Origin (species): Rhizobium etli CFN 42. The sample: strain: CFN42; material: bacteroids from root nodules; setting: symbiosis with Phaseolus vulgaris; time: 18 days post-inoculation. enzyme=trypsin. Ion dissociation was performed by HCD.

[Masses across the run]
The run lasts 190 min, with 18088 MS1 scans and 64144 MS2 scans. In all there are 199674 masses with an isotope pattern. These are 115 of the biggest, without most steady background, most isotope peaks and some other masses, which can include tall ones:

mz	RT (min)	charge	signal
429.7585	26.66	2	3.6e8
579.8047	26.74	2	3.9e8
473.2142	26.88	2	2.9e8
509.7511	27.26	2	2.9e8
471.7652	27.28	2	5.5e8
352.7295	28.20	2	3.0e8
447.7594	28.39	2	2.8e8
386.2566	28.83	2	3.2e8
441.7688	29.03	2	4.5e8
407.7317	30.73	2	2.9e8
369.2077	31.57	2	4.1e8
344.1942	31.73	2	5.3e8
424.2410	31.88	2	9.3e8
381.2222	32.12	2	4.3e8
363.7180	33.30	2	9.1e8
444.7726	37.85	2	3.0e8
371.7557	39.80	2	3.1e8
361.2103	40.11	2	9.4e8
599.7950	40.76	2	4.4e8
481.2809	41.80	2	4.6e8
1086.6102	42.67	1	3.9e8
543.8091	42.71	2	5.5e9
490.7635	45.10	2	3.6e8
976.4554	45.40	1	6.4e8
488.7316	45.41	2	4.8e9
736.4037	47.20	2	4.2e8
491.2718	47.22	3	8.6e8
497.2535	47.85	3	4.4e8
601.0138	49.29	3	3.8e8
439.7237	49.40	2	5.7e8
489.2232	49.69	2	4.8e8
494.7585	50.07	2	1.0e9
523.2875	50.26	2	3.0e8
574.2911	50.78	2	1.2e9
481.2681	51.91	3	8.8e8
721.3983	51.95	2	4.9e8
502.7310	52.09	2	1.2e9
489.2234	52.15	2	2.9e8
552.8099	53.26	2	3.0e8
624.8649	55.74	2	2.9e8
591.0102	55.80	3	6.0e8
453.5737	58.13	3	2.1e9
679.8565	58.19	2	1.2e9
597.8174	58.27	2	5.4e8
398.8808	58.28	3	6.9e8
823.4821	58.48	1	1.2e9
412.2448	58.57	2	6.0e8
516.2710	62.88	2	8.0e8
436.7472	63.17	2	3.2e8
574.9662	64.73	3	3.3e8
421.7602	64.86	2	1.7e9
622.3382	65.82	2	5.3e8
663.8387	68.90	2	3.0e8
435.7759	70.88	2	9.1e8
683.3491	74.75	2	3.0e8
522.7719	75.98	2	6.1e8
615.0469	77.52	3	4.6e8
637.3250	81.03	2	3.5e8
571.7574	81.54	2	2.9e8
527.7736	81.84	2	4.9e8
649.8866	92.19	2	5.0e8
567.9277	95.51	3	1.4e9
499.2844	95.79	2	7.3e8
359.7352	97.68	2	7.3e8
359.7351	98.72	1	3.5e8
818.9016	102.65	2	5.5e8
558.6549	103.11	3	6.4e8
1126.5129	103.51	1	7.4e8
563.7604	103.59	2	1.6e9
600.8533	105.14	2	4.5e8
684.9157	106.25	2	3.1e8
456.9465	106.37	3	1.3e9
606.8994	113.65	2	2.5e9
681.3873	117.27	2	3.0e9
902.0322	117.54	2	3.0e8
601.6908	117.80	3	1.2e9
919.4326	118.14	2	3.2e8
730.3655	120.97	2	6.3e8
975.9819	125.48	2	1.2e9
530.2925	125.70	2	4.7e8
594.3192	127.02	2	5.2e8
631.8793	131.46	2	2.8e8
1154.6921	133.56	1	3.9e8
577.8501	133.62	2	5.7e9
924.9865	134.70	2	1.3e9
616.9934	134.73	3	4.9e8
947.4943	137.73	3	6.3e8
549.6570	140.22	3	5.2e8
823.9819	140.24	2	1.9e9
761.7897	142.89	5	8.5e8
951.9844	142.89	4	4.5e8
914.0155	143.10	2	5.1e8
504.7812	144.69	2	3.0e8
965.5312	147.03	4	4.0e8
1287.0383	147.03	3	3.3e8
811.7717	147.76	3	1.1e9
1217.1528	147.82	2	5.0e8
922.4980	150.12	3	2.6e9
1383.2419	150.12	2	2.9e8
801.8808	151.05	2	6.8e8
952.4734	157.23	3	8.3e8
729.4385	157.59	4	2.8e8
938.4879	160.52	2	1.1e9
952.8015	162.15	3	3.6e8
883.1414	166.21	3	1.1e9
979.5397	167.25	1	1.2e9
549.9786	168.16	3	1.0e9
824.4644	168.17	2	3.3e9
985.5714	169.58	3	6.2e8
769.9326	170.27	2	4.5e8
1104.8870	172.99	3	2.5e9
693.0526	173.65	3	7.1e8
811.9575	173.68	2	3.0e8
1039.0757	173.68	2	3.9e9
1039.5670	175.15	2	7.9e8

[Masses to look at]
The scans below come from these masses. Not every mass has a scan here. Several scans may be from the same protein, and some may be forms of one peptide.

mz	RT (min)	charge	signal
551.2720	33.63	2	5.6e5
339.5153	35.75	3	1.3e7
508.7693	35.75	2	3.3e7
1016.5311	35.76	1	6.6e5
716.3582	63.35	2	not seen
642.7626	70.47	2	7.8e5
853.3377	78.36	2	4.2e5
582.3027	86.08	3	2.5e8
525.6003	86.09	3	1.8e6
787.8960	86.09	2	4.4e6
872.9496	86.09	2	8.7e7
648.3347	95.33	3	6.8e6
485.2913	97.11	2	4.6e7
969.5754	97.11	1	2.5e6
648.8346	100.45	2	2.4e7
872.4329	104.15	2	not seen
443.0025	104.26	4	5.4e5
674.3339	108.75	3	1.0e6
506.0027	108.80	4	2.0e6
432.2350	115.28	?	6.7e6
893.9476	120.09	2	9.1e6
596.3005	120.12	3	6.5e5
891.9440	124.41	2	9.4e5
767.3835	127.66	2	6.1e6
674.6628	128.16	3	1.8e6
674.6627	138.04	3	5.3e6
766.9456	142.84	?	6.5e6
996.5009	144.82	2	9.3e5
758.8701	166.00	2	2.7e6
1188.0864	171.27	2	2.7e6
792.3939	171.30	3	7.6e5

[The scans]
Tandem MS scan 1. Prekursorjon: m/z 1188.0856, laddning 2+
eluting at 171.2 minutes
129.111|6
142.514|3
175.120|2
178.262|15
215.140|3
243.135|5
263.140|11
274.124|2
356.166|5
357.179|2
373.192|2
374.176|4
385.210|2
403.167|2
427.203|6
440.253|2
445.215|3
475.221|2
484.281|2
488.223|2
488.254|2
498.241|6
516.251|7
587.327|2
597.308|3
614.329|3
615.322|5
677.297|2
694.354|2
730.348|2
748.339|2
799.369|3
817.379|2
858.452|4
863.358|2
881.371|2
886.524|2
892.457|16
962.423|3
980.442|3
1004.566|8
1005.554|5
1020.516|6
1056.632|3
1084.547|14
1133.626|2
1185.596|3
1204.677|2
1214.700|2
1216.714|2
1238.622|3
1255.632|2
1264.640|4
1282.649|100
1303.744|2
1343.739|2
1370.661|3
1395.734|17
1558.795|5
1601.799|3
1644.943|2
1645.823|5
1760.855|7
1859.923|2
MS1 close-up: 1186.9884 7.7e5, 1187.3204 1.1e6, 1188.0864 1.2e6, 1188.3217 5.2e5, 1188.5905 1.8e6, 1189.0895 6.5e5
Call: ELMAAVDSYIPTPERPVDQPF
Reliability: high
Source protein: Elongation factor Tu 1 (tuf1, Q2K9N2) (or a close relative)
Marked peaks:
* 1282.649 = y11
* 1395.734 = y12
* 1084.547 = y9
* 263.140 = y2
* 1760.855 = y15
* 516.251 = b5
* 498.241 = b5-H2O
* 427.203 = b4-H2O
* 615.322 = b6
* 1645.823 = y14
* 356.166 = b3-H2O
* 243.135 = b2
* 1558.795 = y13
* 1264.640 = y11-H2O
* 858.452 = y7
* 374.176 = b3
* 980.442 = b9
* 445.215 = b4
* 1185.596 = y10
* 1370.661 = b13-H2O
* 597.308 = b6-H2O
* 215.140 = a2
* 799.369 = b8-H2O
* 817.379 = b8
* 1859.923 = y16
* 373.192 = internal MAAV
* 694.354 = internal PERPVD
* 274.124 = internal MAA
* 488.254 = a5
* 730.348 = b7
* 587.327 = a6
* 357.179 = internal AAVD

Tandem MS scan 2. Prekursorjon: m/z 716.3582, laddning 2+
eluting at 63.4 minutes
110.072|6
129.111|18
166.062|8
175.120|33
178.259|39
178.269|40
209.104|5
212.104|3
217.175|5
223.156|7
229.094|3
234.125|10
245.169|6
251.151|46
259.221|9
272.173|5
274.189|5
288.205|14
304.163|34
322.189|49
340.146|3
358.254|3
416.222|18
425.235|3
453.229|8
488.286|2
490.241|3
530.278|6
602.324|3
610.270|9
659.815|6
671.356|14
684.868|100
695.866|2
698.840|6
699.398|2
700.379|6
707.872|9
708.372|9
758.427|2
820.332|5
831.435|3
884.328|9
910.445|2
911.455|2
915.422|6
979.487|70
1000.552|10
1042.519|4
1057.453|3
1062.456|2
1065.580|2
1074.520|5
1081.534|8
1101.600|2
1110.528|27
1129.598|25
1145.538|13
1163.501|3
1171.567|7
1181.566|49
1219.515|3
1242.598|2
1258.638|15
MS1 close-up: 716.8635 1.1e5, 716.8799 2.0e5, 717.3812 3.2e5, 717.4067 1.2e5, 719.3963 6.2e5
Call: LHAMPTSAGYEVR
Reliability: fairly high
Source protein: Probable transcriptional regulator protein, AraC family (RHE_PE00088, Q2K081)
Marked peaks:
* 979.487 = y9
* 1181.566 = y11
* 322.189 = b3
* 251.151 = b2
* 175.120 = y1
* 1110.528 = y10
* 453.229 = b4
* 223.156 = a2
* 110.072 = immonium H
* 659.815 = y12^2
* 274.189 = y2
* 425.235 = a4
* 340.146 = internal HAM

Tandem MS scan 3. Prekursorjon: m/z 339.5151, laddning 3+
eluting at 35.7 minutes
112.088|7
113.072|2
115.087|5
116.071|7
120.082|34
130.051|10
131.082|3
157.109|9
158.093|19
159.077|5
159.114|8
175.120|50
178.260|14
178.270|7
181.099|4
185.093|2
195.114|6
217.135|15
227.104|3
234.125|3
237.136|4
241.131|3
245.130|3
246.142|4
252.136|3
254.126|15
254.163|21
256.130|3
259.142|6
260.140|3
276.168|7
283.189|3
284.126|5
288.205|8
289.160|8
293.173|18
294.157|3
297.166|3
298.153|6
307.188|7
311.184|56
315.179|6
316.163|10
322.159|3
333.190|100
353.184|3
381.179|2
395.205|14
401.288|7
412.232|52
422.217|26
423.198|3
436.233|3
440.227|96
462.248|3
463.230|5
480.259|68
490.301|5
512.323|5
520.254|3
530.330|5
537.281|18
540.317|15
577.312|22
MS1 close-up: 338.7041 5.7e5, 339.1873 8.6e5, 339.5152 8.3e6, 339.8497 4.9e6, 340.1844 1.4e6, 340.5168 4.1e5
Call: RPGEPFGTR
Reliability: high
Source protein: Aspartyl/glutamyl-tRNA(Asn/Gln) amidotransferase subunit B (gatB, Q2K933)
Marked peaks:
* 333.190 = y3
* 440.227 = b4
* 480.259 = y4
* 311.184 = b3
* 412.232 = a4
* 175.120 = y1
* 120.082 = immonium F
* 422.217 = b4-H2O
* 577.312 = y5
* 254.163 = b2
* 158.093 = y1-NH3
* 537.281 = b5
* 293.173 = b3-H2O
* 217.135 = internal PF-CO
* 316.163 = y3-NH3
* 157.109 = y1-H2O
* 289.160 = y5^2
* 276.168 = y2
* 112.088 = immonium R-NH3
* 259.142 = y2-NH3
* 315.179 = y3-H2O
* 159.077 = internal GT
* 463.230 = y4-NH3
* 284.126 = internal PGE
* 237.136 = b2-NH3
* 462.248 = y4-H2O
* 294.157 = b3-NH3
* 423.198 = b4-NH3
* 260.140 = b5-H2O^2
* 131.082 = internal GT-CO
* 283.189 = a3
* 245.130 = internal PF
* 227.104 = internal EP
* 520.254 = b5-NH3
* 381.179 = internal PGEP

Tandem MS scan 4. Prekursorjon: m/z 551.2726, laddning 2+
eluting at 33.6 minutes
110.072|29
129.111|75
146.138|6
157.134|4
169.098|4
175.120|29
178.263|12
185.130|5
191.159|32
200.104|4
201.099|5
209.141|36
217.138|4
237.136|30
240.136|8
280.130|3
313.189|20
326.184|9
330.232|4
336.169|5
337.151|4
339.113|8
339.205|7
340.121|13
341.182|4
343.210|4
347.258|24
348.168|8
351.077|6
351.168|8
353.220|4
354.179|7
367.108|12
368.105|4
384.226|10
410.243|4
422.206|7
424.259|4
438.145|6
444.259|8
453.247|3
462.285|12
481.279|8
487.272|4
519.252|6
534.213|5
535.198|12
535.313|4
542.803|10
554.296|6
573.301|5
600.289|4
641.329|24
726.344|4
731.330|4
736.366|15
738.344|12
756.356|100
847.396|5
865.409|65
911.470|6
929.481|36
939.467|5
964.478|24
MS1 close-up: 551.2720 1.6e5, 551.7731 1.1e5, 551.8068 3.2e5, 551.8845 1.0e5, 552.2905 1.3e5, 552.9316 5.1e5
Call: HVEYETPAR
Reliability: high
Source protein: Elongation factor Tu 1 (tuf1, Q2K9N2) (or a close relative)
Marked peaks:
* 865.409 = y7
* 209.141 = a2
* 237.136 = b2
* 110.072 = immonium H
* 175.120 = y1
* 964.478 = y8
* 736.366 = y6
* 326.184 = y3-NH3
* 348.168 = b3-H2O
* 444.259 = y4
* 847.396 = y7-H2O
* 573.301 = y5
* 343.210 = y3

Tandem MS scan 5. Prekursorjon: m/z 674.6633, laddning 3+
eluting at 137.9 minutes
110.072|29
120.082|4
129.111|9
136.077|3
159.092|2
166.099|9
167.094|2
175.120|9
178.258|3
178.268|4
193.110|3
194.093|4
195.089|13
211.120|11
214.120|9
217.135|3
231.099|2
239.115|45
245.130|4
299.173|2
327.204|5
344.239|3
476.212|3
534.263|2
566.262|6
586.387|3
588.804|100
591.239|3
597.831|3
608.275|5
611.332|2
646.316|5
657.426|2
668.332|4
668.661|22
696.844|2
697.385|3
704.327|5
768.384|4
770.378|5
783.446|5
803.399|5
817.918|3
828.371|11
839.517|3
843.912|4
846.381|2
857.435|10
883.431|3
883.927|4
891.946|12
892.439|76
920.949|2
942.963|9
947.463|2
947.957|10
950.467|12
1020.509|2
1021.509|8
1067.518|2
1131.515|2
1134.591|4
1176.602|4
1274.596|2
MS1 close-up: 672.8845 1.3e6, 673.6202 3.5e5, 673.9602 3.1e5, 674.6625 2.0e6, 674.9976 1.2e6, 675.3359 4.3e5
Call: HTPFFTN[+0.9840]YRPQFYFR
Reliability: high
Source protein: Elongation factor Tu 1 (tuf1, Q2K9N2) (or a close relative)
Marked peaks:
* 588.804 = y8^2
* 892.439 = y13^2
* 239.115 = b2
* 110.072 = immonium H
* 668.661 = parent-H2O^3
* 828.371 = b7-H2O
* 211.120 = a2
* 857.435 = y6
* 942.963 = y14^2
* 175.120 = y1
* 608.275 = internal PFFTN[+0.9840]
* 770.378 = y11^2
* 646.316 = y9^2
* 843.912 = y12^2
* 1176.602 = y8
* 120.082 = immonium F
* 883.927 = y13-NH3^2
* 245.130 = internal PF
* 136.077 = immonium Y
* 217.135 = internal PF-CO
* 883.431 = y13-H2O^2
* 696.844 = y10^2
* 1274.596 = y9-NH3
* 846.381 = b7

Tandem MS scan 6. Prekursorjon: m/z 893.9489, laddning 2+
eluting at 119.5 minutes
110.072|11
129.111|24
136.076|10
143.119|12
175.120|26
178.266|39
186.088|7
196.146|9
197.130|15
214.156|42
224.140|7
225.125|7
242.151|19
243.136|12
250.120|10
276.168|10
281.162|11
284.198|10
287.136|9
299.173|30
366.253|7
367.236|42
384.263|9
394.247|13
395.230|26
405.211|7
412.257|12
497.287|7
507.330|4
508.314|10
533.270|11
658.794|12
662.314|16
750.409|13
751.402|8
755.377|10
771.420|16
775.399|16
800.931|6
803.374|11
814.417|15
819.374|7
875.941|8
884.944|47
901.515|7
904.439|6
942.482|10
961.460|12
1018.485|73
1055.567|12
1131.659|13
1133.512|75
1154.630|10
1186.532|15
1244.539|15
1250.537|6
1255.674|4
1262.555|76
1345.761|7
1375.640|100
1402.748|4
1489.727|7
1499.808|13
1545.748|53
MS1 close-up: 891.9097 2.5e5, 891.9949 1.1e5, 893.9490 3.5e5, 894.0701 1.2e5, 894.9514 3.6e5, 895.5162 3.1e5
Call: QIGILEDGGEIEQETR
Reliability: high
Source protein: Aspartyl/glutamyl-tRNA(Asn/Gln) amidotransferase subunit B (gatB, Q2K933)
Marked peaks:
* 1375.640 = y12
* 1262.555 = y11
* 1133.512 = y10
* 1018.485 = y9
* 1545.748 = y14
* 884.944 = parent-H2O^2
* 214.156 = a2
* 299.173 = b3
* 395.230 = b4-NH3
* 175.120 = y1
* 242.151 = b2
* 775.399 = y6
* 662.314 = y5
* 1244.539 = y11-H2O
* 394.247 = b4-H2O
* 412.257 = b4
* 243.136 = internal LE
* 961.460 = y8
* 533.270 = y4
* 281.162 = b3-H2O
* 284.198 = internal IGI
* 276.168 = y2
* 508.314 = b5-NH3
* 384.263 = a4
* 751.402 = b7-H2O
* 224.140 = b2-H2O
* 405.211 = y3
* 225.125 = b2-NH3
* 904.439 = y7
* 507.330 = b5-H2O

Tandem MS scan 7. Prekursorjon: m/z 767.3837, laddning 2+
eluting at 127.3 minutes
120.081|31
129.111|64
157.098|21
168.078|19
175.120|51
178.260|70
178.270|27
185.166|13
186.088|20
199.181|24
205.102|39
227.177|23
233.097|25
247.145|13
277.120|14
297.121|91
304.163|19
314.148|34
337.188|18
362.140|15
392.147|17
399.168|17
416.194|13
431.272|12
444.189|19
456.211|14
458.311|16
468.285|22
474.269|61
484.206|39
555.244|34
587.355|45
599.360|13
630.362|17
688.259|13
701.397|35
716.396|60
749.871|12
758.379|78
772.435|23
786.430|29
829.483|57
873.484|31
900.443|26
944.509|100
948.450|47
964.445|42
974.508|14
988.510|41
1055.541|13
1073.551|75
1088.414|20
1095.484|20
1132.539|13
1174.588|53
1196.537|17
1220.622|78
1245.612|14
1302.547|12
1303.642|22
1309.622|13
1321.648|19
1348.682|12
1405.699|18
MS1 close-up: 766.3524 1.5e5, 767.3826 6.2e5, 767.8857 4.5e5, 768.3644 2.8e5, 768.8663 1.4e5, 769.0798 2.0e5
Call: QGQFEDIEIGIER
Reliability: high
Source protein: Aspartyl/glutamyl-tRNA(Asn/Gln) amidotransferase subunit B (gatB, Q2K933)
Marked peaks:
* 944.509 = y8
* 297.121 = b3-NH3
* 1220.622 = y10
* 758.379 = parent-H2O^2
* 1073.551 = y9
* 474.269 = y4
* 716.396 = y6
* 829.483 = y7
* 175.120 = y1
* 587.355 = y5
* 314.148 = b3
* 120.081 = immonium F
* 186.088 = b2
* 444.189 = b4-NH3
* 168.078 = b2-H2O
* 304.163 = y2
* 1405.699 = y12
* 392.147 = internal FED
* 277.120 = internal FE
* 1055.541 = y9-H2O
* 688.259 = b6-NH3
* 1348.682 = y11
Looks chimeric with: TMEWDTAAGDAVLR/2 at m/z 768.36, with b2 233.097, b3 362.140, y4 458.311, y6 630.362, y7 701.397, y8 772.435, y9 873.484, y10 988.510, y11 1174.588, y12 1303.642

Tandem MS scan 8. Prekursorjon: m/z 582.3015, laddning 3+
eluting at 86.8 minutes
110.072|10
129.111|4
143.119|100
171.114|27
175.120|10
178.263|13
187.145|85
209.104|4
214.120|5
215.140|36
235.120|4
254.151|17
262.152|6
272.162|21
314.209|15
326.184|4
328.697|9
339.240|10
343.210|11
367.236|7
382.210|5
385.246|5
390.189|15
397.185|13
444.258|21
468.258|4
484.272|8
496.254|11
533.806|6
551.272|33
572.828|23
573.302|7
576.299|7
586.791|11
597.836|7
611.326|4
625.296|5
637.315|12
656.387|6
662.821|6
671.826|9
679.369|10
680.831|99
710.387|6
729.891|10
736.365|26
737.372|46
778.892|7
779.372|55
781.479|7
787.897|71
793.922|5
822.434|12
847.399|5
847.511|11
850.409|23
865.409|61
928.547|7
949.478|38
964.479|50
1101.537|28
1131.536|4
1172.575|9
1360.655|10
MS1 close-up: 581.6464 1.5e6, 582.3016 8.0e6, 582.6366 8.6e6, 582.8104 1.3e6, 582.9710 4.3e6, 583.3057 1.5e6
Compared with scan 4, the neutral mass is about 643.35 Da heavier. Recurring here: that scan's y1, y3, y4, y5, y6, y7 and y8.
Call: GITISTAHVEYETPAR
Reliability: high
Source protein: Elongation factor Tu 1 (tuf1, Q2K9N2) (or a close relative)
Marked peaks:
* 143.119 = a2
* 680.831 = y12^2
* 187.145 = internal IT-CO
* 787.897 = y14^2
* 865.409 = y7
* 964.479 = y8
* 737.372 = y13^2
* 215.140 = internal IT
* 551.272 = y9^2
* 1101.537 = y9
* 171.114 = b2
* 736.365 = y6
* 272.162 = b3
* 444.258 = y4
* 254.151 = b3-H2O
* 397.185 = internal STAH
* 637.315 = y11^2
* 343.210 = y3
* 110.072 = immonium H
* 175.120 = y1
* 1360.655 = y12
* 671.826 = y12-H2O^2
* 573.302 = y5
* 367.236 = b4-H2O
* 576.299 = parent-H2O^3
* 778.892 = y14-H2O^2
* 847.399 = y7-H2O
* 382.210 = b8-H2O^2
* 214.120 = y4-NH3^2
* 385.246 = b4
* 209.104 = internal AH
* 326.184 = y3-NH3

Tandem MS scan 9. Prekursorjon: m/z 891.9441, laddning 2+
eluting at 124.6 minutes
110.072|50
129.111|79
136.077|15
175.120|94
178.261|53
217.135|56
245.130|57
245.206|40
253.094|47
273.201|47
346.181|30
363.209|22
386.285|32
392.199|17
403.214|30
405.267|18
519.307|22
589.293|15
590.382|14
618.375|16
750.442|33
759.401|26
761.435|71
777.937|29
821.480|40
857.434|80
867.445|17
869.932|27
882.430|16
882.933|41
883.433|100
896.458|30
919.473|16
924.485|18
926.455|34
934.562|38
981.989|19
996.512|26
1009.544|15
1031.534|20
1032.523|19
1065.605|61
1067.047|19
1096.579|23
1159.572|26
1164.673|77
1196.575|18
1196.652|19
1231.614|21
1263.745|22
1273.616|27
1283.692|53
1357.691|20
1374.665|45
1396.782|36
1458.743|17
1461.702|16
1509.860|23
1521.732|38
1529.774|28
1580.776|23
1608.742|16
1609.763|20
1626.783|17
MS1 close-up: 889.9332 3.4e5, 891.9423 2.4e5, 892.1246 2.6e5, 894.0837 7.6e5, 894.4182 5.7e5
Call: PFFTNYRPQFYFR
Reliability: fairly high
Source protein: Elongation factor Tu 1 (tuf1, Q2K9N2) (or a close relative)
Marked peaks:
* 883.433 = parent-NH3^2
* 175.120 = y1
* 857.434 = y6
* 245.130 = b2
* 217.135 = a2
* 1374.665 = y10-NH3
* 882.933 = parent-H2O^2
* 1521.732 = y11-NH3
* 926.455 = b7
* 1273.616 = y9-NH3
* 996.512 = y7-NH3
* 1159.572 = y8-NH3
* 392.199 = b3
* 1461.702 = b11
* 136.077 = immonium Y

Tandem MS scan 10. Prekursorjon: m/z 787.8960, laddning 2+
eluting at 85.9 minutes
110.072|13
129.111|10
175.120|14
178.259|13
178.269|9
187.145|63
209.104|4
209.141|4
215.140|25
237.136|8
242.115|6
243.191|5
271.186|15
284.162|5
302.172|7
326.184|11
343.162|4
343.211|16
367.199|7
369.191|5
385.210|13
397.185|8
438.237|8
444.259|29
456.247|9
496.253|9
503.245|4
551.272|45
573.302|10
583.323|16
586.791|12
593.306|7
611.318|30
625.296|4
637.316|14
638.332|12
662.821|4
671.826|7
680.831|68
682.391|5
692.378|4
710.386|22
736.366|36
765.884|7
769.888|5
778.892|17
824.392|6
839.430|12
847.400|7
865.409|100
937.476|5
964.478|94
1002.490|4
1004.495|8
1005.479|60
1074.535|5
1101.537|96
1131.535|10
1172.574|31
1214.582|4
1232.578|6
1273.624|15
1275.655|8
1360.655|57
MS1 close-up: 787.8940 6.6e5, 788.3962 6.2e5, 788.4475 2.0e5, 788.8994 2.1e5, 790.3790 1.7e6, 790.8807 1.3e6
Compared with scan 8, the neutral mass is about 170.11 Da lighter. The two peak together, so the shorter may have broken off the longer in the ion source. Recurring here: that scan's y6, y7, y8, y9, y9^2, y11^2, y12 and y12^2. Shifted by that mass: scan 8's b4 to 215.140 (b2 here).
Call: TISTAHVEYETPAR
Reliability: high
Source protein: Elongation factor Tu 1 (tuf1, Q2K9N2) (or a close relative)
Marked peaks:
* 865.409 = y7
* 1101.537 = y9
* 964.478 = y8
* 680.831 = y12^2
* 187.145 = a2
* 1360.655 = y12
* 551.272 = y9^2
* 736.366 = y6
* 1172.574 = y10
* 611.318 = b6
* 444.259 = y4
* 215.140 = b2
* 710.386 = b7
* 778.892 = parent-H2O^2
* 583.323 = a6
* 343.211 = y3
* 1273.624 = y11
* 175.120 = y1
* 637.316 = y11^2
* 385.210 = b4-H2O
* 110.072 = immonium H
* 839.430 = b8
* 586.791 = y10^2
* 326.184 = y3-NH3
* 1131.535 = b10
* 573.302 = y5
* 456.247 = b5-H2O
* 397.185 = internal STAH
* 237.136 = internal HV
* 847.400 = y7-H2O
* 593.306 = b6-H2O
* 302.172 = b3
* 671.826 = y12-H2O^2
* 1232.578 = b11
* 284.162 = b3-H2O
* 682.391 = a7
* 209.141 = internal HV-CO
* 1214.582 = b11-H2O
* 692.378 = b7-H2O
* 1002.490 = b9
* 209.104 = internal AH

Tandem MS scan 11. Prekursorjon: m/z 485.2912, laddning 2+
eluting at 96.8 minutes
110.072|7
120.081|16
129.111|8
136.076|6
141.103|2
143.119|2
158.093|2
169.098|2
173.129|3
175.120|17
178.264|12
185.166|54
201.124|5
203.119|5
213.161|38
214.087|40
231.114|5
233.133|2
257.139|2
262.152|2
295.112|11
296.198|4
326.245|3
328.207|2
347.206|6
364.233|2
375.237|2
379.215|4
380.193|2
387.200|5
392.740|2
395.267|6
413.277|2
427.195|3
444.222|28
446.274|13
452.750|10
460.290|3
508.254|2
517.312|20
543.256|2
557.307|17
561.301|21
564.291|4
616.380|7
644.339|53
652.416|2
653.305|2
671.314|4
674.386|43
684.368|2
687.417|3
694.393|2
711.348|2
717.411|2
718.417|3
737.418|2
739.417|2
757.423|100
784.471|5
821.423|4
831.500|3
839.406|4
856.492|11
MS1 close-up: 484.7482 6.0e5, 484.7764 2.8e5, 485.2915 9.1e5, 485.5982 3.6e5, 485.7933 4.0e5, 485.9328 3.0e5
Call: IVISLGPDR
Reliability: high
Source protein: Aspartyl/glutamyl-tRNA(Asn/Gln) amidotransferase subunit B (gatB, Q2K933)
Marked peaks:
* 757.423 = y7
* 185.166 = a2
* 644.339 = y6
* 213.161 = b2
* 444.222 = y4
* 557.307 = y5
* 175.120 = y1
* 856.492 = y8
* 395.267 = b4-H2O
* 201.124 = internal IS
* 387.200 = y3
* 379.215 = y7^2
* 427.195 = y4-NH3
* 173.129 = internal IS-CO
* 326.245 = b3
* 413.277 = b4
* 158.093 = y1-NH3
* 739.417 = y7-H2O
Looks chimeric with: AGPGPQYPAVGLATR/3 at m/z 485.60, with y3 347.206, b5 380.193, y4 460.290, b6 508.254, y5 517.312, y6 616.380, b7 671.314, y7 687.417, y8 784.471, b9 839.406

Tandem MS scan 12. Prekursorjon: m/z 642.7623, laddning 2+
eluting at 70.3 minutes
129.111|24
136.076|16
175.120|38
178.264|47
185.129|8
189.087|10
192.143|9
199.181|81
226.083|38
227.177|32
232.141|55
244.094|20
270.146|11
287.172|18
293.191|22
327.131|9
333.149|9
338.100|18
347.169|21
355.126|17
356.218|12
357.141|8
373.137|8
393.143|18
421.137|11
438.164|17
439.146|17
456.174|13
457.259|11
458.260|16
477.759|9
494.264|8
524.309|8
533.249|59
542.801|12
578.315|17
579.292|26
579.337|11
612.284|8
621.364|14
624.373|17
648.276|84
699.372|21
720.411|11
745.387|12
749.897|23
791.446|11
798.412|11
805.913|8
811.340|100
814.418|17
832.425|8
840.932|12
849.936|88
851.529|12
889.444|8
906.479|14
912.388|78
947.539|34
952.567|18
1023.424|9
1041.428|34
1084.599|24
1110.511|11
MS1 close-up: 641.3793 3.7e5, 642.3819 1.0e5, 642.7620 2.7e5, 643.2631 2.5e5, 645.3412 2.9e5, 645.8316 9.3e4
Call: ENETYDWDGR
Reliability: high
Source protein: Probable transcriptional regulator protein, AraC family (RHE_PE00088, Q2K081)
Marked peaks:
* 811.340 = y6
* 648.276 = y5
* 912.388 = y7
* 533.249 = y4
* 232.141 = y2
* 226.083 = b2-H2O
* 175.120 = y1
* 1041.428 = y8
* 347.169 = y3
* 244.094 = b2
* 355.126 = b3-H2O
* 136.076 = immonium Y
* 456.174 = b4-H2O
* 1023.424 = y8-H2O
* 373.137 = b3

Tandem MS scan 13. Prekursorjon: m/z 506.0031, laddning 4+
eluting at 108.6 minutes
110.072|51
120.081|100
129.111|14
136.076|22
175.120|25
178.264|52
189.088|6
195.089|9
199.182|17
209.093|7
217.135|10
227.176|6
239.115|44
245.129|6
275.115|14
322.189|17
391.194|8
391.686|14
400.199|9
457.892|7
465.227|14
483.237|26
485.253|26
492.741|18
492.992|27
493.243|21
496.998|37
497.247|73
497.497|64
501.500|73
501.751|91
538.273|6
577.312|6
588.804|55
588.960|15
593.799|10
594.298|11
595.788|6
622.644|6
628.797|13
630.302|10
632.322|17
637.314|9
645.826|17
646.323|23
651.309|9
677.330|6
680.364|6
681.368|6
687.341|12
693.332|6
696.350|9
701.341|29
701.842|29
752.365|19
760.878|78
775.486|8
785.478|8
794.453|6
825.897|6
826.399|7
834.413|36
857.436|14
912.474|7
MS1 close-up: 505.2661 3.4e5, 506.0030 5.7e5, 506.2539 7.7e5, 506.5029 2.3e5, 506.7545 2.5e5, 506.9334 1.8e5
Relative to scan 5, the neutral mass is about 0.98 Da lighter. Shared peaks include that scan's b2, y1, y6 and y8^2. Shifted by that mass, divided by the ion's charge: scan 5's y9^2 to 645.826, y10^2 to 696.350.
Call: HTPFFTNYRPQFYFR
Reliability: high
Source protein: Elongation factor Tu 1 (tuf1, Q2K9N2) (or a close relative)
Marked peaks:
* 120.081 = immonium F
* 501.751 = parent-NH3^4
* 760.878 = y11-H2O^2
* 501.500 = parent-H2O^4
* 588.804 = y8^2
* 110.072 = immonium H
* 239.115 = b2
* 834.413 = y12-H2O^2
* 485.253 = y3
* 483.237 = b4
* 175.120 = y1
* 646.323 = y9^2+i
* 136.076 = immonium Y
* 645.826 = y9^2
* 632.322 = y4
* 322.189 = y2
* 465.227 = b4-H2O
* 857.436 = y6
* 687.341 = y10-H2O^2
* 217.135 = internal PF-CO
* 630.302 = b5
* 696.350 = y10^2
* 637.314 = y9-NH3^2
* 245.129 = internal PF

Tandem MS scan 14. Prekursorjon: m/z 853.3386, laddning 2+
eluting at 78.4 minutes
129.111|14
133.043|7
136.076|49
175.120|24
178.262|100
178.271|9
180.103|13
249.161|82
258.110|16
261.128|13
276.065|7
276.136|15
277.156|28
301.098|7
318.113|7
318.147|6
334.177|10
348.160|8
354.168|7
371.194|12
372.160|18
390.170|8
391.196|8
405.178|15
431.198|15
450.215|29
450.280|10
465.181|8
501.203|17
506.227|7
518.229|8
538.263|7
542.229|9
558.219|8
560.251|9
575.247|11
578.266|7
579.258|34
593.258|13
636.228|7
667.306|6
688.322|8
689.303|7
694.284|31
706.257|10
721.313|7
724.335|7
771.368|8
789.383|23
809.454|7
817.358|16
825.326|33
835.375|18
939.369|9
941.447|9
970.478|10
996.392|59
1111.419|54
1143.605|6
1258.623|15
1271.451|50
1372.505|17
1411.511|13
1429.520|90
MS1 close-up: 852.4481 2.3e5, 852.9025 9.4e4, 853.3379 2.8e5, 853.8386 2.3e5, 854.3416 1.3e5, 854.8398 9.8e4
Call: YLGTC[+57.0215]DGNMDEGSMR
Reliability: high
Source protein: Aspartyl/glutamyl-tRNA(Asn/Gln) amidotransferase subunit B (gatB, Q2K933)
Marked peaks:
* 1429.520 = y13
* 249.161 = a2
* 996.392 = y9
* 1111.419 = y10
* 1271.451 = y11
* 136.076 = immonium Y
* 579.258 = y5
* 825.326 = y7
* 694.284 = y6
* 450.215 = y4
* 277.156 = b2
* 175.120 = y1
* 1372.505 = y12
* 1411.511 = y13-H2O
* 334.177 = b3
* 706.257 = y13-H2O^2
* 939.369 = y8
* 133.043 = immonium C(cam)
* 636.228 = y11^2
* 276.065 = internal C[+57.0215]D

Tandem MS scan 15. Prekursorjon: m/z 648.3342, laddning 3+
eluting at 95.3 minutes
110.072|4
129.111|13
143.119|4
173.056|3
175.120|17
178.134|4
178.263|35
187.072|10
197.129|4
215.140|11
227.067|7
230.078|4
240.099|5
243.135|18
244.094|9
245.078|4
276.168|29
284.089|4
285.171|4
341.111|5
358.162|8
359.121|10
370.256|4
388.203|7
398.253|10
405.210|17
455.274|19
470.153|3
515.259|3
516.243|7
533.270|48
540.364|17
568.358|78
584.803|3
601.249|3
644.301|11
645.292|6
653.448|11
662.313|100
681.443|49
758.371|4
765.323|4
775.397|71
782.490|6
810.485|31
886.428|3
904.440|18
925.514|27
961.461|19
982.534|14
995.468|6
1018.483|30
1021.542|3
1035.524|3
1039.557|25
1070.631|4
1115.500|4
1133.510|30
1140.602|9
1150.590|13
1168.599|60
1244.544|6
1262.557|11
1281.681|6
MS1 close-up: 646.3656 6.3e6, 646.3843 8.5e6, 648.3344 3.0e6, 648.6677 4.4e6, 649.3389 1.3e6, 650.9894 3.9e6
Relative to scan 6, the neutral mass is about 156.10 Da heavier. Recurring here: that scan's y4, y5, y6, y7, y8, y9, y10 and y11. Shifted by that mass: scan 6's b2 to 398.253 (b3 here), b3 to 455.274 (b4 here), b4 to 568.358 (b5 here).
Call: RQIGILEDGGEIEQETR
Reliability: high
Source protein: Aspartyl/glutamyl-tRNA(Asn/Gln) amidotransferase subunit B (gatB, Q2K933)
Marked peaks:
* 662.313 = y5
* 568.358 = b5
* 775.397 = y6
* 1168.599 = b11
* 681.443 = b6
* 533.270 = y4
* 810.485 = b7
* 1018.483 = y9
* 1133.510 = y10
* 276.168 = y2
* 925.514 = b8
* 1039.557 = b10
* 961.461 = y8
* 455.274 = b4
* 243.135 = internal LE
* 904.440 = y7
* 175.120 = y1
* 540.364 = a5
* 405.210 = y3
* 982.534 = b9
* 1150.590 = b11-H2O
* 644.301 = y5-H2O
* 1262.557 = y11
* 653.448 = a6
* 215.140 = internal LE-CO
* 187.072 = internal GE
* 359.121 = internal EDGG
* 398.253 = b3
* 1140.602 = a11
* 244.094 = internal GGE
* 358.162 = internal LED
* 227.067 = internal ED-H2O
* 388.203 = y6^2
* 516.243 = y4-NH3
* 645.292 = y5-NH3
* 1244.544 = y11-H2O
* 782.490 = a7
* 1281.681 = b12
* 230.078 = internal DGG
* 1115.500 = y10-H2O
* 245.078 = internal ED
* 285.171 = b2
* 758.371 = y6-NH3
* 370.256 = a3
* 1021.542 = b10-H2O
* 886.428 = y7-H2O
* 515.259 = y4-H2O
* 584.803 = b11^2
* 173.056 = internal DG

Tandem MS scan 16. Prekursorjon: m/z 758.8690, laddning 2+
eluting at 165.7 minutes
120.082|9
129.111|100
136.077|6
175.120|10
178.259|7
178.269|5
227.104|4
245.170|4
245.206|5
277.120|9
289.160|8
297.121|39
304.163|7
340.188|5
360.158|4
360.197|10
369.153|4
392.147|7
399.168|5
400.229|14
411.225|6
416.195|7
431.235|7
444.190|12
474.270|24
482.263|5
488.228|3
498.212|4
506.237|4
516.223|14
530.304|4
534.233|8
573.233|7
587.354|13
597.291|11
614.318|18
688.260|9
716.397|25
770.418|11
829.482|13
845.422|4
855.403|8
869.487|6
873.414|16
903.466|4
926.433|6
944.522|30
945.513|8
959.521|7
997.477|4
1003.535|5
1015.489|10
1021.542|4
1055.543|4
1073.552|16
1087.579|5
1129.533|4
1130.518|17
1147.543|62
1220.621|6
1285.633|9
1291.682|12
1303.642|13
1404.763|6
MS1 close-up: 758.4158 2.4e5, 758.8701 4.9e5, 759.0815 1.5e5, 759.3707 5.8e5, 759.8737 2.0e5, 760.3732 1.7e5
Compared with scan 7, this peptide measures about 17.03 Da lighter. Recurring here: scan 7's y1, y2, y4, y5, y6, y7, y9 and y10. Shifted by that mass: scan 7's b3 to 297.121.
Call: [-17.0265]-QGQFEDIEIGIER
Reliability: high
Source protein: Aspartyl/glutamyl-tRNA(Asn/Gln) amidotransferase subunit B (gatB, Q2K933)
Marked peaks:
* 297.121 = b3
* 716.397 = y6
* 474.270 = y4
* 1073.552 = y9
* 829.482 = y7
* 587.354 = y5
* 444.190 = b4
* 175.120 = y1
* 120.082 = immonium F
* 688.260 = b6
* 573.233 = b5
* 416.195 = a4
* 304.163 = y2
* 392.147 = internal FED
* 1220.621 = y10
* 1055.543 = y9-H2O

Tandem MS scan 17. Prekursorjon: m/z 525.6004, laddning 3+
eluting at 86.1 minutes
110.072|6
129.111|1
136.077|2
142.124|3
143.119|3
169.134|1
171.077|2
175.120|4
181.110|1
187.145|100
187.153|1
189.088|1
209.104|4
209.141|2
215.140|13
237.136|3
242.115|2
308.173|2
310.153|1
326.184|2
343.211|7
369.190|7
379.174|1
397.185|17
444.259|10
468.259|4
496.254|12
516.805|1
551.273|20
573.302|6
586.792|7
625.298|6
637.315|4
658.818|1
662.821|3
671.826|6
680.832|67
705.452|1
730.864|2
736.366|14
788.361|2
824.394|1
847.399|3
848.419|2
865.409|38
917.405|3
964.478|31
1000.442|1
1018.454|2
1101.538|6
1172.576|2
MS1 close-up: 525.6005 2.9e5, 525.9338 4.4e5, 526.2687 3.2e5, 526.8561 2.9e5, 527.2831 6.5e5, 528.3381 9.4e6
The same neutral mass as scan 10, at another charge and at about the same time. Recurring here: that scan's y7, y8, y9, y9^2, y10, y10^2, y11^2 and y12^2.
Call: TISTAHVEYETPAR
Reliability: high
Source protein: Elongation factor Tu 1 (tuf1, Q2K9N2) (or a close relative)
Marked peaks:
* 187.145 = a2
* 680.832 = y12^2
* 865.409 = y7
* 964.478 = y8
* 551.273 = y9^2
* 397.185 = internal STAH
* 736.366 = y6
* 215.140 = b2
* 444.259 = y4
* 586.792 = y10^2
* 343.211 = y3
* 110.072 = immonium H
* 671.826 = y12-H2O^2
* 573.302 = y5
* 1101.538 = y9
* 637.315 = y11^2
* 209.104 = internal AH
* 175.120 = y1
* 237.136 = internal HV
* 847.399 = y7-H2O
* 1172.576 = y10
* 326.184 = y3-NH3
* 209.141 = internal HV-CO
* 171.077 = internal ST-H2O
* 136.077 = immonium Y
* 308.173 = internal AHV
* 310.153 = internal TAH
* 181.110 = internal AH-CO
* 189.088 = internal ST

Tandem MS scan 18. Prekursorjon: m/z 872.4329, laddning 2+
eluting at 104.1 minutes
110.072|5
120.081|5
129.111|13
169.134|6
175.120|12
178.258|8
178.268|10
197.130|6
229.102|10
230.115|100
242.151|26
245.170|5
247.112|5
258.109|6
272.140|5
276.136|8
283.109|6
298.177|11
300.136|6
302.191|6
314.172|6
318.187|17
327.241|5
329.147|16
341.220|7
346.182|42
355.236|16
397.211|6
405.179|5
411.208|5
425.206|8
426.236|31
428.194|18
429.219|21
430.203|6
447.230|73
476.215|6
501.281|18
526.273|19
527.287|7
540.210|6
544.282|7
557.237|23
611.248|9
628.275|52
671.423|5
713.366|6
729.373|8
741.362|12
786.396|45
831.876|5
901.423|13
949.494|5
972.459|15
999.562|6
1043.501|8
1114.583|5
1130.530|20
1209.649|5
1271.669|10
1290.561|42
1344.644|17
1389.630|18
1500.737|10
Call: GAILVC[+57.0215]SAADGPMPQTR
Reliability: high
Source protein: Elongation factor Tu 1 (tuf1, Q2K9N2) (or a close relative)
Marked peaks:
* 230.115 = internal SAA
* 786.396 = y7
* 1290.561 = y12
* 242.151 = b3
* 1130.530 = y11
* 1389.630 = y13
* 501.281 = y4
* 355.236 = b4
* 972.459 = y9
* 901.423 = y8
* 175.120 = y1
* 1043.501 = y10
* 729.373 = y6
* 258.109 = internal AAD
* 327.241 = a4

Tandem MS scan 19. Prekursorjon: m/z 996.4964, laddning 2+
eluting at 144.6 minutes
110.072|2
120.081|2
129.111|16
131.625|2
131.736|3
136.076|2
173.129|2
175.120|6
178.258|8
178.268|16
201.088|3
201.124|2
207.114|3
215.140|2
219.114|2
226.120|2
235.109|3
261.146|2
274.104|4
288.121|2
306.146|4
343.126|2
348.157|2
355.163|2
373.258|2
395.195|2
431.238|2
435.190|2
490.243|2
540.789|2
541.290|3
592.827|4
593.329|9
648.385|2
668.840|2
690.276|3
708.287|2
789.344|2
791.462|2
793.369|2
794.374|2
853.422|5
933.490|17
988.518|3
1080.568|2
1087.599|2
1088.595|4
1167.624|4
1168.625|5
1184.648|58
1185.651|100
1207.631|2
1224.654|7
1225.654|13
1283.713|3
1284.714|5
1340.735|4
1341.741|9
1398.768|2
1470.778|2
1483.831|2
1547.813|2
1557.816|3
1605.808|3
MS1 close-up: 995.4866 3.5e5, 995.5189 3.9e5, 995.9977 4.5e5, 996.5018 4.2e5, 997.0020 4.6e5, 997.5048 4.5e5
Call: SFAESEGVPPAEFVLQQR with an M+1 precursor
Reliability: medium
Could also be: SFAESEGVPPAEFVLQQ[+0.9840]R (very low); SFAESEGVPPAEFVLQ[+0.9840]QR (very low)
Deamidation and a 13C precursor both add about 1 Da.
Source protein: Probable transcriptional regulator protein, AraC family (RHE_PE00088, Q2K081)
Marked peaks under the best match:
* 1185.651 = y10+i
* 1184.648 = y10
* 593.329 = y10^2+i
* 1341.741 = y12+i
* 175.120 = y1
* 1284.714 = y11+i
* 1168.625 = y10-NH3+i
* 592.827 = y10^2
* 1088.595 = y9+i
* 306.146 = b3
* 1340.735 = y12
* 1167.624 = y10-NH3
* 274.104 = internal SEG
* 1283.713 = y11
* 235.109 = b2
* 690.276 = b7-H2O
* 207.114 = a2
* 789.344 = b8-H2O
* 1087.599 = y9
* 431.238 = y3
* 348.157 = internal FAE
* 288.121 = internal AES
* 120.081 = immonium F
* 708.287 = b7
* 435.190 = b4
* 395.195 = internal PPAE

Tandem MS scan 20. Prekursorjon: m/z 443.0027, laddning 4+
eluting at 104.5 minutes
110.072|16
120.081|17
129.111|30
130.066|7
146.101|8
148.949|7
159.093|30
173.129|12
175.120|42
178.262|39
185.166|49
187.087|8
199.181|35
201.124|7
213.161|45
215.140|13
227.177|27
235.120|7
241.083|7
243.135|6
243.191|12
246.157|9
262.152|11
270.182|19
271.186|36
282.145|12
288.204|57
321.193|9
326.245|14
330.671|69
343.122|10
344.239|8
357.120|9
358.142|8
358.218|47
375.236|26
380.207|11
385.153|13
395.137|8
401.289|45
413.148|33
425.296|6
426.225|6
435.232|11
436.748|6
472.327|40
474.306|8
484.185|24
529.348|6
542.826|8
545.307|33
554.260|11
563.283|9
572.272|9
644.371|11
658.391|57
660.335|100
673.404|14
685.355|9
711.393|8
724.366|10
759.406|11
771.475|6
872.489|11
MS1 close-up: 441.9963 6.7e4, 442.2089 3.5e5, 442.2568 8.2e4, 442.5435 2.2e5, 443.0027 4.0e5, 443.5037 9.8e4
Call: LQGGDTLLVLVPHNHR
Reliability: high
Source protein: Probable transcriptional regulator protein, AraC family (RHE_PE00088, Q2K081)
Marked peaks:
* 660.335 = y5
* 330.671 = y5^2
* 175.120 = y1
* 110.072 = immonium H
* 326.245 = internal LLV
* 282.145 = y4^2
* 872.489 = y7
* 554.260 = b6-H2O
* 759.406 = y6
* 380.207 = y6^2
* 685.355 = b7
* 572.272 = b6
* 563.283 = y4
* 542.826 = y9^2
* 436.748 = y7^2
* 426.225 = y3

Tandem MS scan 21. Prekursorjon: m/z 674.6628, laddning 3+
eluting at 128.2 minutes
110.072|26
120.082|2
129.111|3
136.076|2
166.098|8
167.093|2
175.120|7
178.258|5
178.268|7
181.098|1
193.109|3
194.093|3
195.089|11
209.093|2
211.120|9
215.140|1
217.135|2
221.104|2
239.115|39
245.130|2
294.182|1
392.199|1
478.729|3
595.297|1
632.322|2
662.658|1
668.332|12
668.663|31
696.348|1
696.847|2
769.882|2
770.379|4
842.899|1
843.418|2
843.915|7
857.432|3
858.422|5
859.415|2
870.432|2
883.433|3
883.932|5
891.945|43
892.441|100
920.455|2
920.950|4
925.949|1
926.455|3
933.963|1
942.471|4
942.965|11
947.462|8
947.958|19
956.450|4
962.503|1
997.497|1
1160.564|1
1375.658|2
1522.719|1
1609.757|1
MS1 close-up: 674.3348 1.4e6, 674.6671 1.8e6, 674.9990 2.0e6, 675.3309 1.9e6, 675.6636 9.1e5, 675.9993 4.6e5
The same precursor as scan 5, but 10 min earlier. A modification may sit on another residue here, which would move the fragments between the two sites. Shared peaks include that scan's b2, y1, y10^2, y11^2, y12^2, y13^2 and y14^2.
Call: HTPFFTNYRPQ[+0.9840]FYFR
Reliability: fairly high
Source protein: Elongation factor Tu 1 (tuf1, Q2K9N2) (or a close relative)
Marked peaks:
* 892.441 = y13^2
* 239.115 = b2
* 668.663 = parent-H2O^3
* 110.072 = immonium H
* 942.965 = y14^2
* 211.120 = a2
* 843.915 = y12^2
* 175.120 = y1
* 858.422 = y6
* 883.932 = y13-NH3^2
* 770.379 = y11^2
* 883.433 = y13-H2O^2
* 245.130 = internal PF
* 217.135 = internal PF-CO
* 136.076 = immonium Y
* 632.322 = y4
* 696.847 = y10^2
* 221.104 = b2-H2O
* 1375.658 = y10-NH3
* 120.082 = immonium F
* 997.497 = y7-NH3
* 1522.719 = y11-NH3
* 595.297 = y13^3
* 933.963 = y14-H2O^2
* 392.199 = internal PFF
* 1160.564 = y8-NH3

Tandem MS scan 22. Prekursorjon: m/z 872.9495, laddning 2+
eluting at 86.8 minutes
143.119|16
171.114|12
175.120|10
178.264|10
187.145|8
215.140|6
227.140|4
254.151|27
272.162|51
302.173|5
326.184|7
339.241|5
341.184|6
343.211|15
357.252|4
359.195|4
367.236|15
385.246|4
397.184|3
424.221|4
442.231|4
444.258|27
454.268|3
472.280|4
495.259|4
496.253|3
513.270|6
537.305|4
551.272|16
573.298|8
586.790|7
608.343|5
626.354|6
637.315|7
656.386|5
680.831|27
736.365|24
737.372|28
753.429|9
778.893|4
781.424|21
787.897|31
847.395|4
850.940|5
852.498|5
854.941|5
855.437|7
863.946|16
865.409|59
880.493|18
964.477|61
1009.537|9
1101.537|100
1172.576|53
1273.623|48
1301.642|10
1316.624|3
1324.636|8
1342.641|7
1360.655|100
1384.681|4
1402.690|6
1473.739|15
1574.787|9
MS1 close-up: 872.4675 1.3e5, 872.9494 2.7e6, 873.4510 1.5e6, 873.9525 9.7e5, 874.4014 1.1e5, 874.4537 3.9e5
The same neutral mass as scan 8, at another charge and at about the same time. The peaks in common include scan 8's y8, y9, y9^2, y11^2, y12, y12^2, y13^2 and y14^2.
Call: GITISTAHVEYETPAR
Reliability: high
Source protein: Elongation factor Tu 1 (tuf1, Q2K9N2) (or a close relative)
Marked peaks:
* 1360.655 = y12
* 1101.537 = y9
* 964.477 = y8
* 865.409 = y7
* 272.162 = b3
* 1273.623 = y11
* 787.897 = y14^2
* 737.372 = y13^2
* 444.258 = y4
* 254.151 = b3-H2O
* 680.831 = y12^2
* 736.365 = y6
* 781.424 = b8
* 880.493 = b9
* 551.272 = y9^2
* 863.946 = parent-H2O^2
* 143.119 = a2
* 343.211 = y3
* 367.236 = b4-H2O
* 1473.739 = y13
* 171.114 = b2
* 1301.642 = b12
* 175.120 = y1
* 1009.537 = b10
* 753.429 = a8
* 1574.787 = y14
* 187.145 = internal IT-CO
* 573.298 = y5
* 637.315 = y11^2
* 326.184 = y3-NH3
* 1342.641 = y12-H2O
* 626.354 = b7-H2O
* 215.140 = internal IT
* 1402.690 = b13
* 302.173 = internal TIS
* 852.498 = a9
* 472.280 = b5
* 357.252 = a4
* 385.246 = b4
* 778.893 = y14-H2O^2
* 847.395 = y7-H2O
* 1384.681 = b13-H2O
* 397.184 = internal STAH
* 454.268 = b5-H2O

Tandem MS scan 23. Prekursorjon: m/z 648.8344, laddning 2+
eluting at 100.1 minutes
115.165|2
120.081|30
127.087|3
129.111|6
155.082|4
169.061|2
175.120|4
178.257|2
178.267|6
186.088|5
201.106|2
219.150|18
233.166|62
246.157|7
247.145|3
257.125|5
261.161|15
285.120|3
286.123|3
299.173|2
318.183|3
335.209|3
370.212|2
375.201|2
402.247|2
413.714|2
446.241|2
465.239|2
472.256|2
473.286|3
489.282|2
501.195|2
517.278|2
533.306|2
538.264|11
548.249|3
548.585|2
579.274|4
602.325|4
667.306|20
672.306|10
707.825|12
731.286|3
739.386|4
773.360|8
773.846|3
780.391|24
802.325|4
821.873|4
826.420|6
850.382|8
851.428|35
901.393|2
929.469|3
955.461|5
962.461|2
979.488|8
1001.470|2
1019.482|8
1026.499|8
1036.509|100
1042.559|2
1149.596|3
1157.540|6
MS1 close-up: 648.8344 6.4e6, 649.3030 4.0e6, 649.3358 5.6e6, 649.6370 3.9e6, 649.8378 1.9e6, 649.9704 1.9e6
Call: FIGQAIEYEAR
Reliability: high
Source protein: Aspartyl/glutamyl-tRNA(Asn/Gln) amidotransferase subunit B (gatB, Q2K933)
Marked peaks:
* 1036.509 = y9
* 233.166 = a2
* 851.428 = y7
* 120.081 = immonium F
* 780.391 = y6
* 667.306 = y5
* 261.161 = b2
* 538.264 = y4
* 979.488 = y8
* 1019.482 = y9-NH3
* 246.157 = y2
* 257.125 = internal GQA
* 186.088 = internal GQ
* 175.120 = y1
* 318.183 = b3
* 1149.596 = y10
* 299.173 = internal IGQ
* 517.278 = b5
* 375.201 = y3
* 370.212 = internal IGQA
* 962.461 = y8-NH3
* 446.241 = b4
* 489.282 = a5
Looks chimeric with: FVGPMAGEMAESHEAGLGR/3 at m/z 649.30, with b2 247.145, y4 402.247, y5 473.286, y6 602.325, y7 739.386, y8 826.420, y9 955.461, y10 1026.499, y11 1157.540

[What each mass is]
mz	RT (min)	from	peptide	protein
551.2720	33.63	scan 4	HVEYETPAR	tuf1 (or a close relative)
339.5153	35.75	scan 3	RPGEPFGTR	gatB
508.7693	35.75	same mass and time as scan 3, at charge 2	RPGEPFGTR	gatB
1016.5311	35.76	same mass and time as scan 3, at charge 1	RPGEPFGTR	gatB
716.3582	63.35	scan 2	LHAMPTSAGYEVR	Probable transcriptional regulator protein, AraC family (Q2K081)
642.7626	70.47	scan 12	ENETYDWDGR	Probable transcriptional regulator protein, AraC family (Q2K081)
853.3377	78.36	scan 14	YLGTC[+57.0215]DGNMDEGSMR	gatB
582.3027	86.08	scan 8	GITISTAHVEYETPAR	tuf1 (or a close relative)
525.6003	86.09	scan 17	TISTAHVEYETPAR	tuf1 (or a close relative)
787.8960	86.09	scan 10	TISTAHVEYETPAR	tuf1 (or a close relative)
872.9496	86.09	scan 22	GITISTAHVEYETPAR	tuf1 (or a close relative)
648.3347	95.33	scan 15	RQIGILEDGGEIEQETR	gatB
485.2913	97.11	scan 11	IVISLGPDR	gatB
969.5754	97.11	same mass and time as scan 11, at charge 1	IVISLGPDR	gatB
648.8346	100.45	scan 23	FIGQAIEYEAR	gatB
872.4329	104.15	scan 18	GAILVC[+57.0215]SAADGPMPQTR	tuf1 (or a close relative)
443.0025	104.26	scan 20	LQGGDTLLVLVPHNHR	Probable transcriptional regulator protein, AraC family (Q2K081)
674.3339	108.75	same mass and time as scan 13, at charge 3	HTPFFTNYRPQFYFR	tuf1 (or a close relative)
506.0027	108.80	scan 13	HTPFFTNYRPQFYFR	tuf1 (or a close relative)
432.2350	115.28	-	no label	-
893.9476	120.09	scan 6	QIGILEDGGEIEQETR	gatB
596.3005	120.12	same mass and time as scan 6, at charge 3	QIGILEDGGEIEQETR	gatB
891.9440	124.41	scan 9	PFFTNYRPQFYFR	tuf1 (or a close relative)
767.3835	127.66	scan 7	QGQFEDIEIGIER	gatB
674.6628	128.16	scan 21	HTPFFTNYRPQ[+0.9840]FYFR	tuf1 (or a close relative)
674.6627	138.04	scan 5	HTPFFTN[+0.9840]YRPQFYFR	tuf1 (or a close relative)
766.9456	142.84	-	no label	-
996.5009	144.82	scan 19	SFAESEGVPPAEFVLQQR with an M+1 precursor (uncertain)	Probable transcriptional regulator protein, AraC family (Q2K081)
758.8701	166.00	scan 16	[-17.0265]-QGQFEDIEIGIER	gatB
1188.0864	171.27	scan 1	ELMAAVDSYIPTPERPVDQPF	tuf1 (or a close relative)
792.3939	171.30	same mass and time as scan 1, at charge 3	ELMAAVDSYIPTPERPVDQPF	tuf1 (or a close relative)

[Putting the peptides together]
- Scans 1, 4, 5, 8, 9, 10, 13, 17, 18, 21 and 22: 7 peptides of Elongation factor Tu 1 (tuf1, Q2K9N2). These scans cover residues 55-70, 96-112, 188-208 and 317-331 of its 391 residues. Each could also come from a close relative.
- Scans 2, 12, 19 and 20: 4 peptides of Probable transcriptional regulator protein, AraC family (RHE_PE00088, Q2K081). These scans cover residues 13-35, 64-79 and 204-221 of its 280 residues.
- Scans 3, 6, 7, 11, 14, 15, 16 and 23: 7 peptides of Aspartyl/glutamyl-tRNA(Asn/Gln) amidotransferase subunit B (gatB, Q2K933). These scans cover residues 124-145, 203-217, 226-234 and 245-272 of its 500 residues.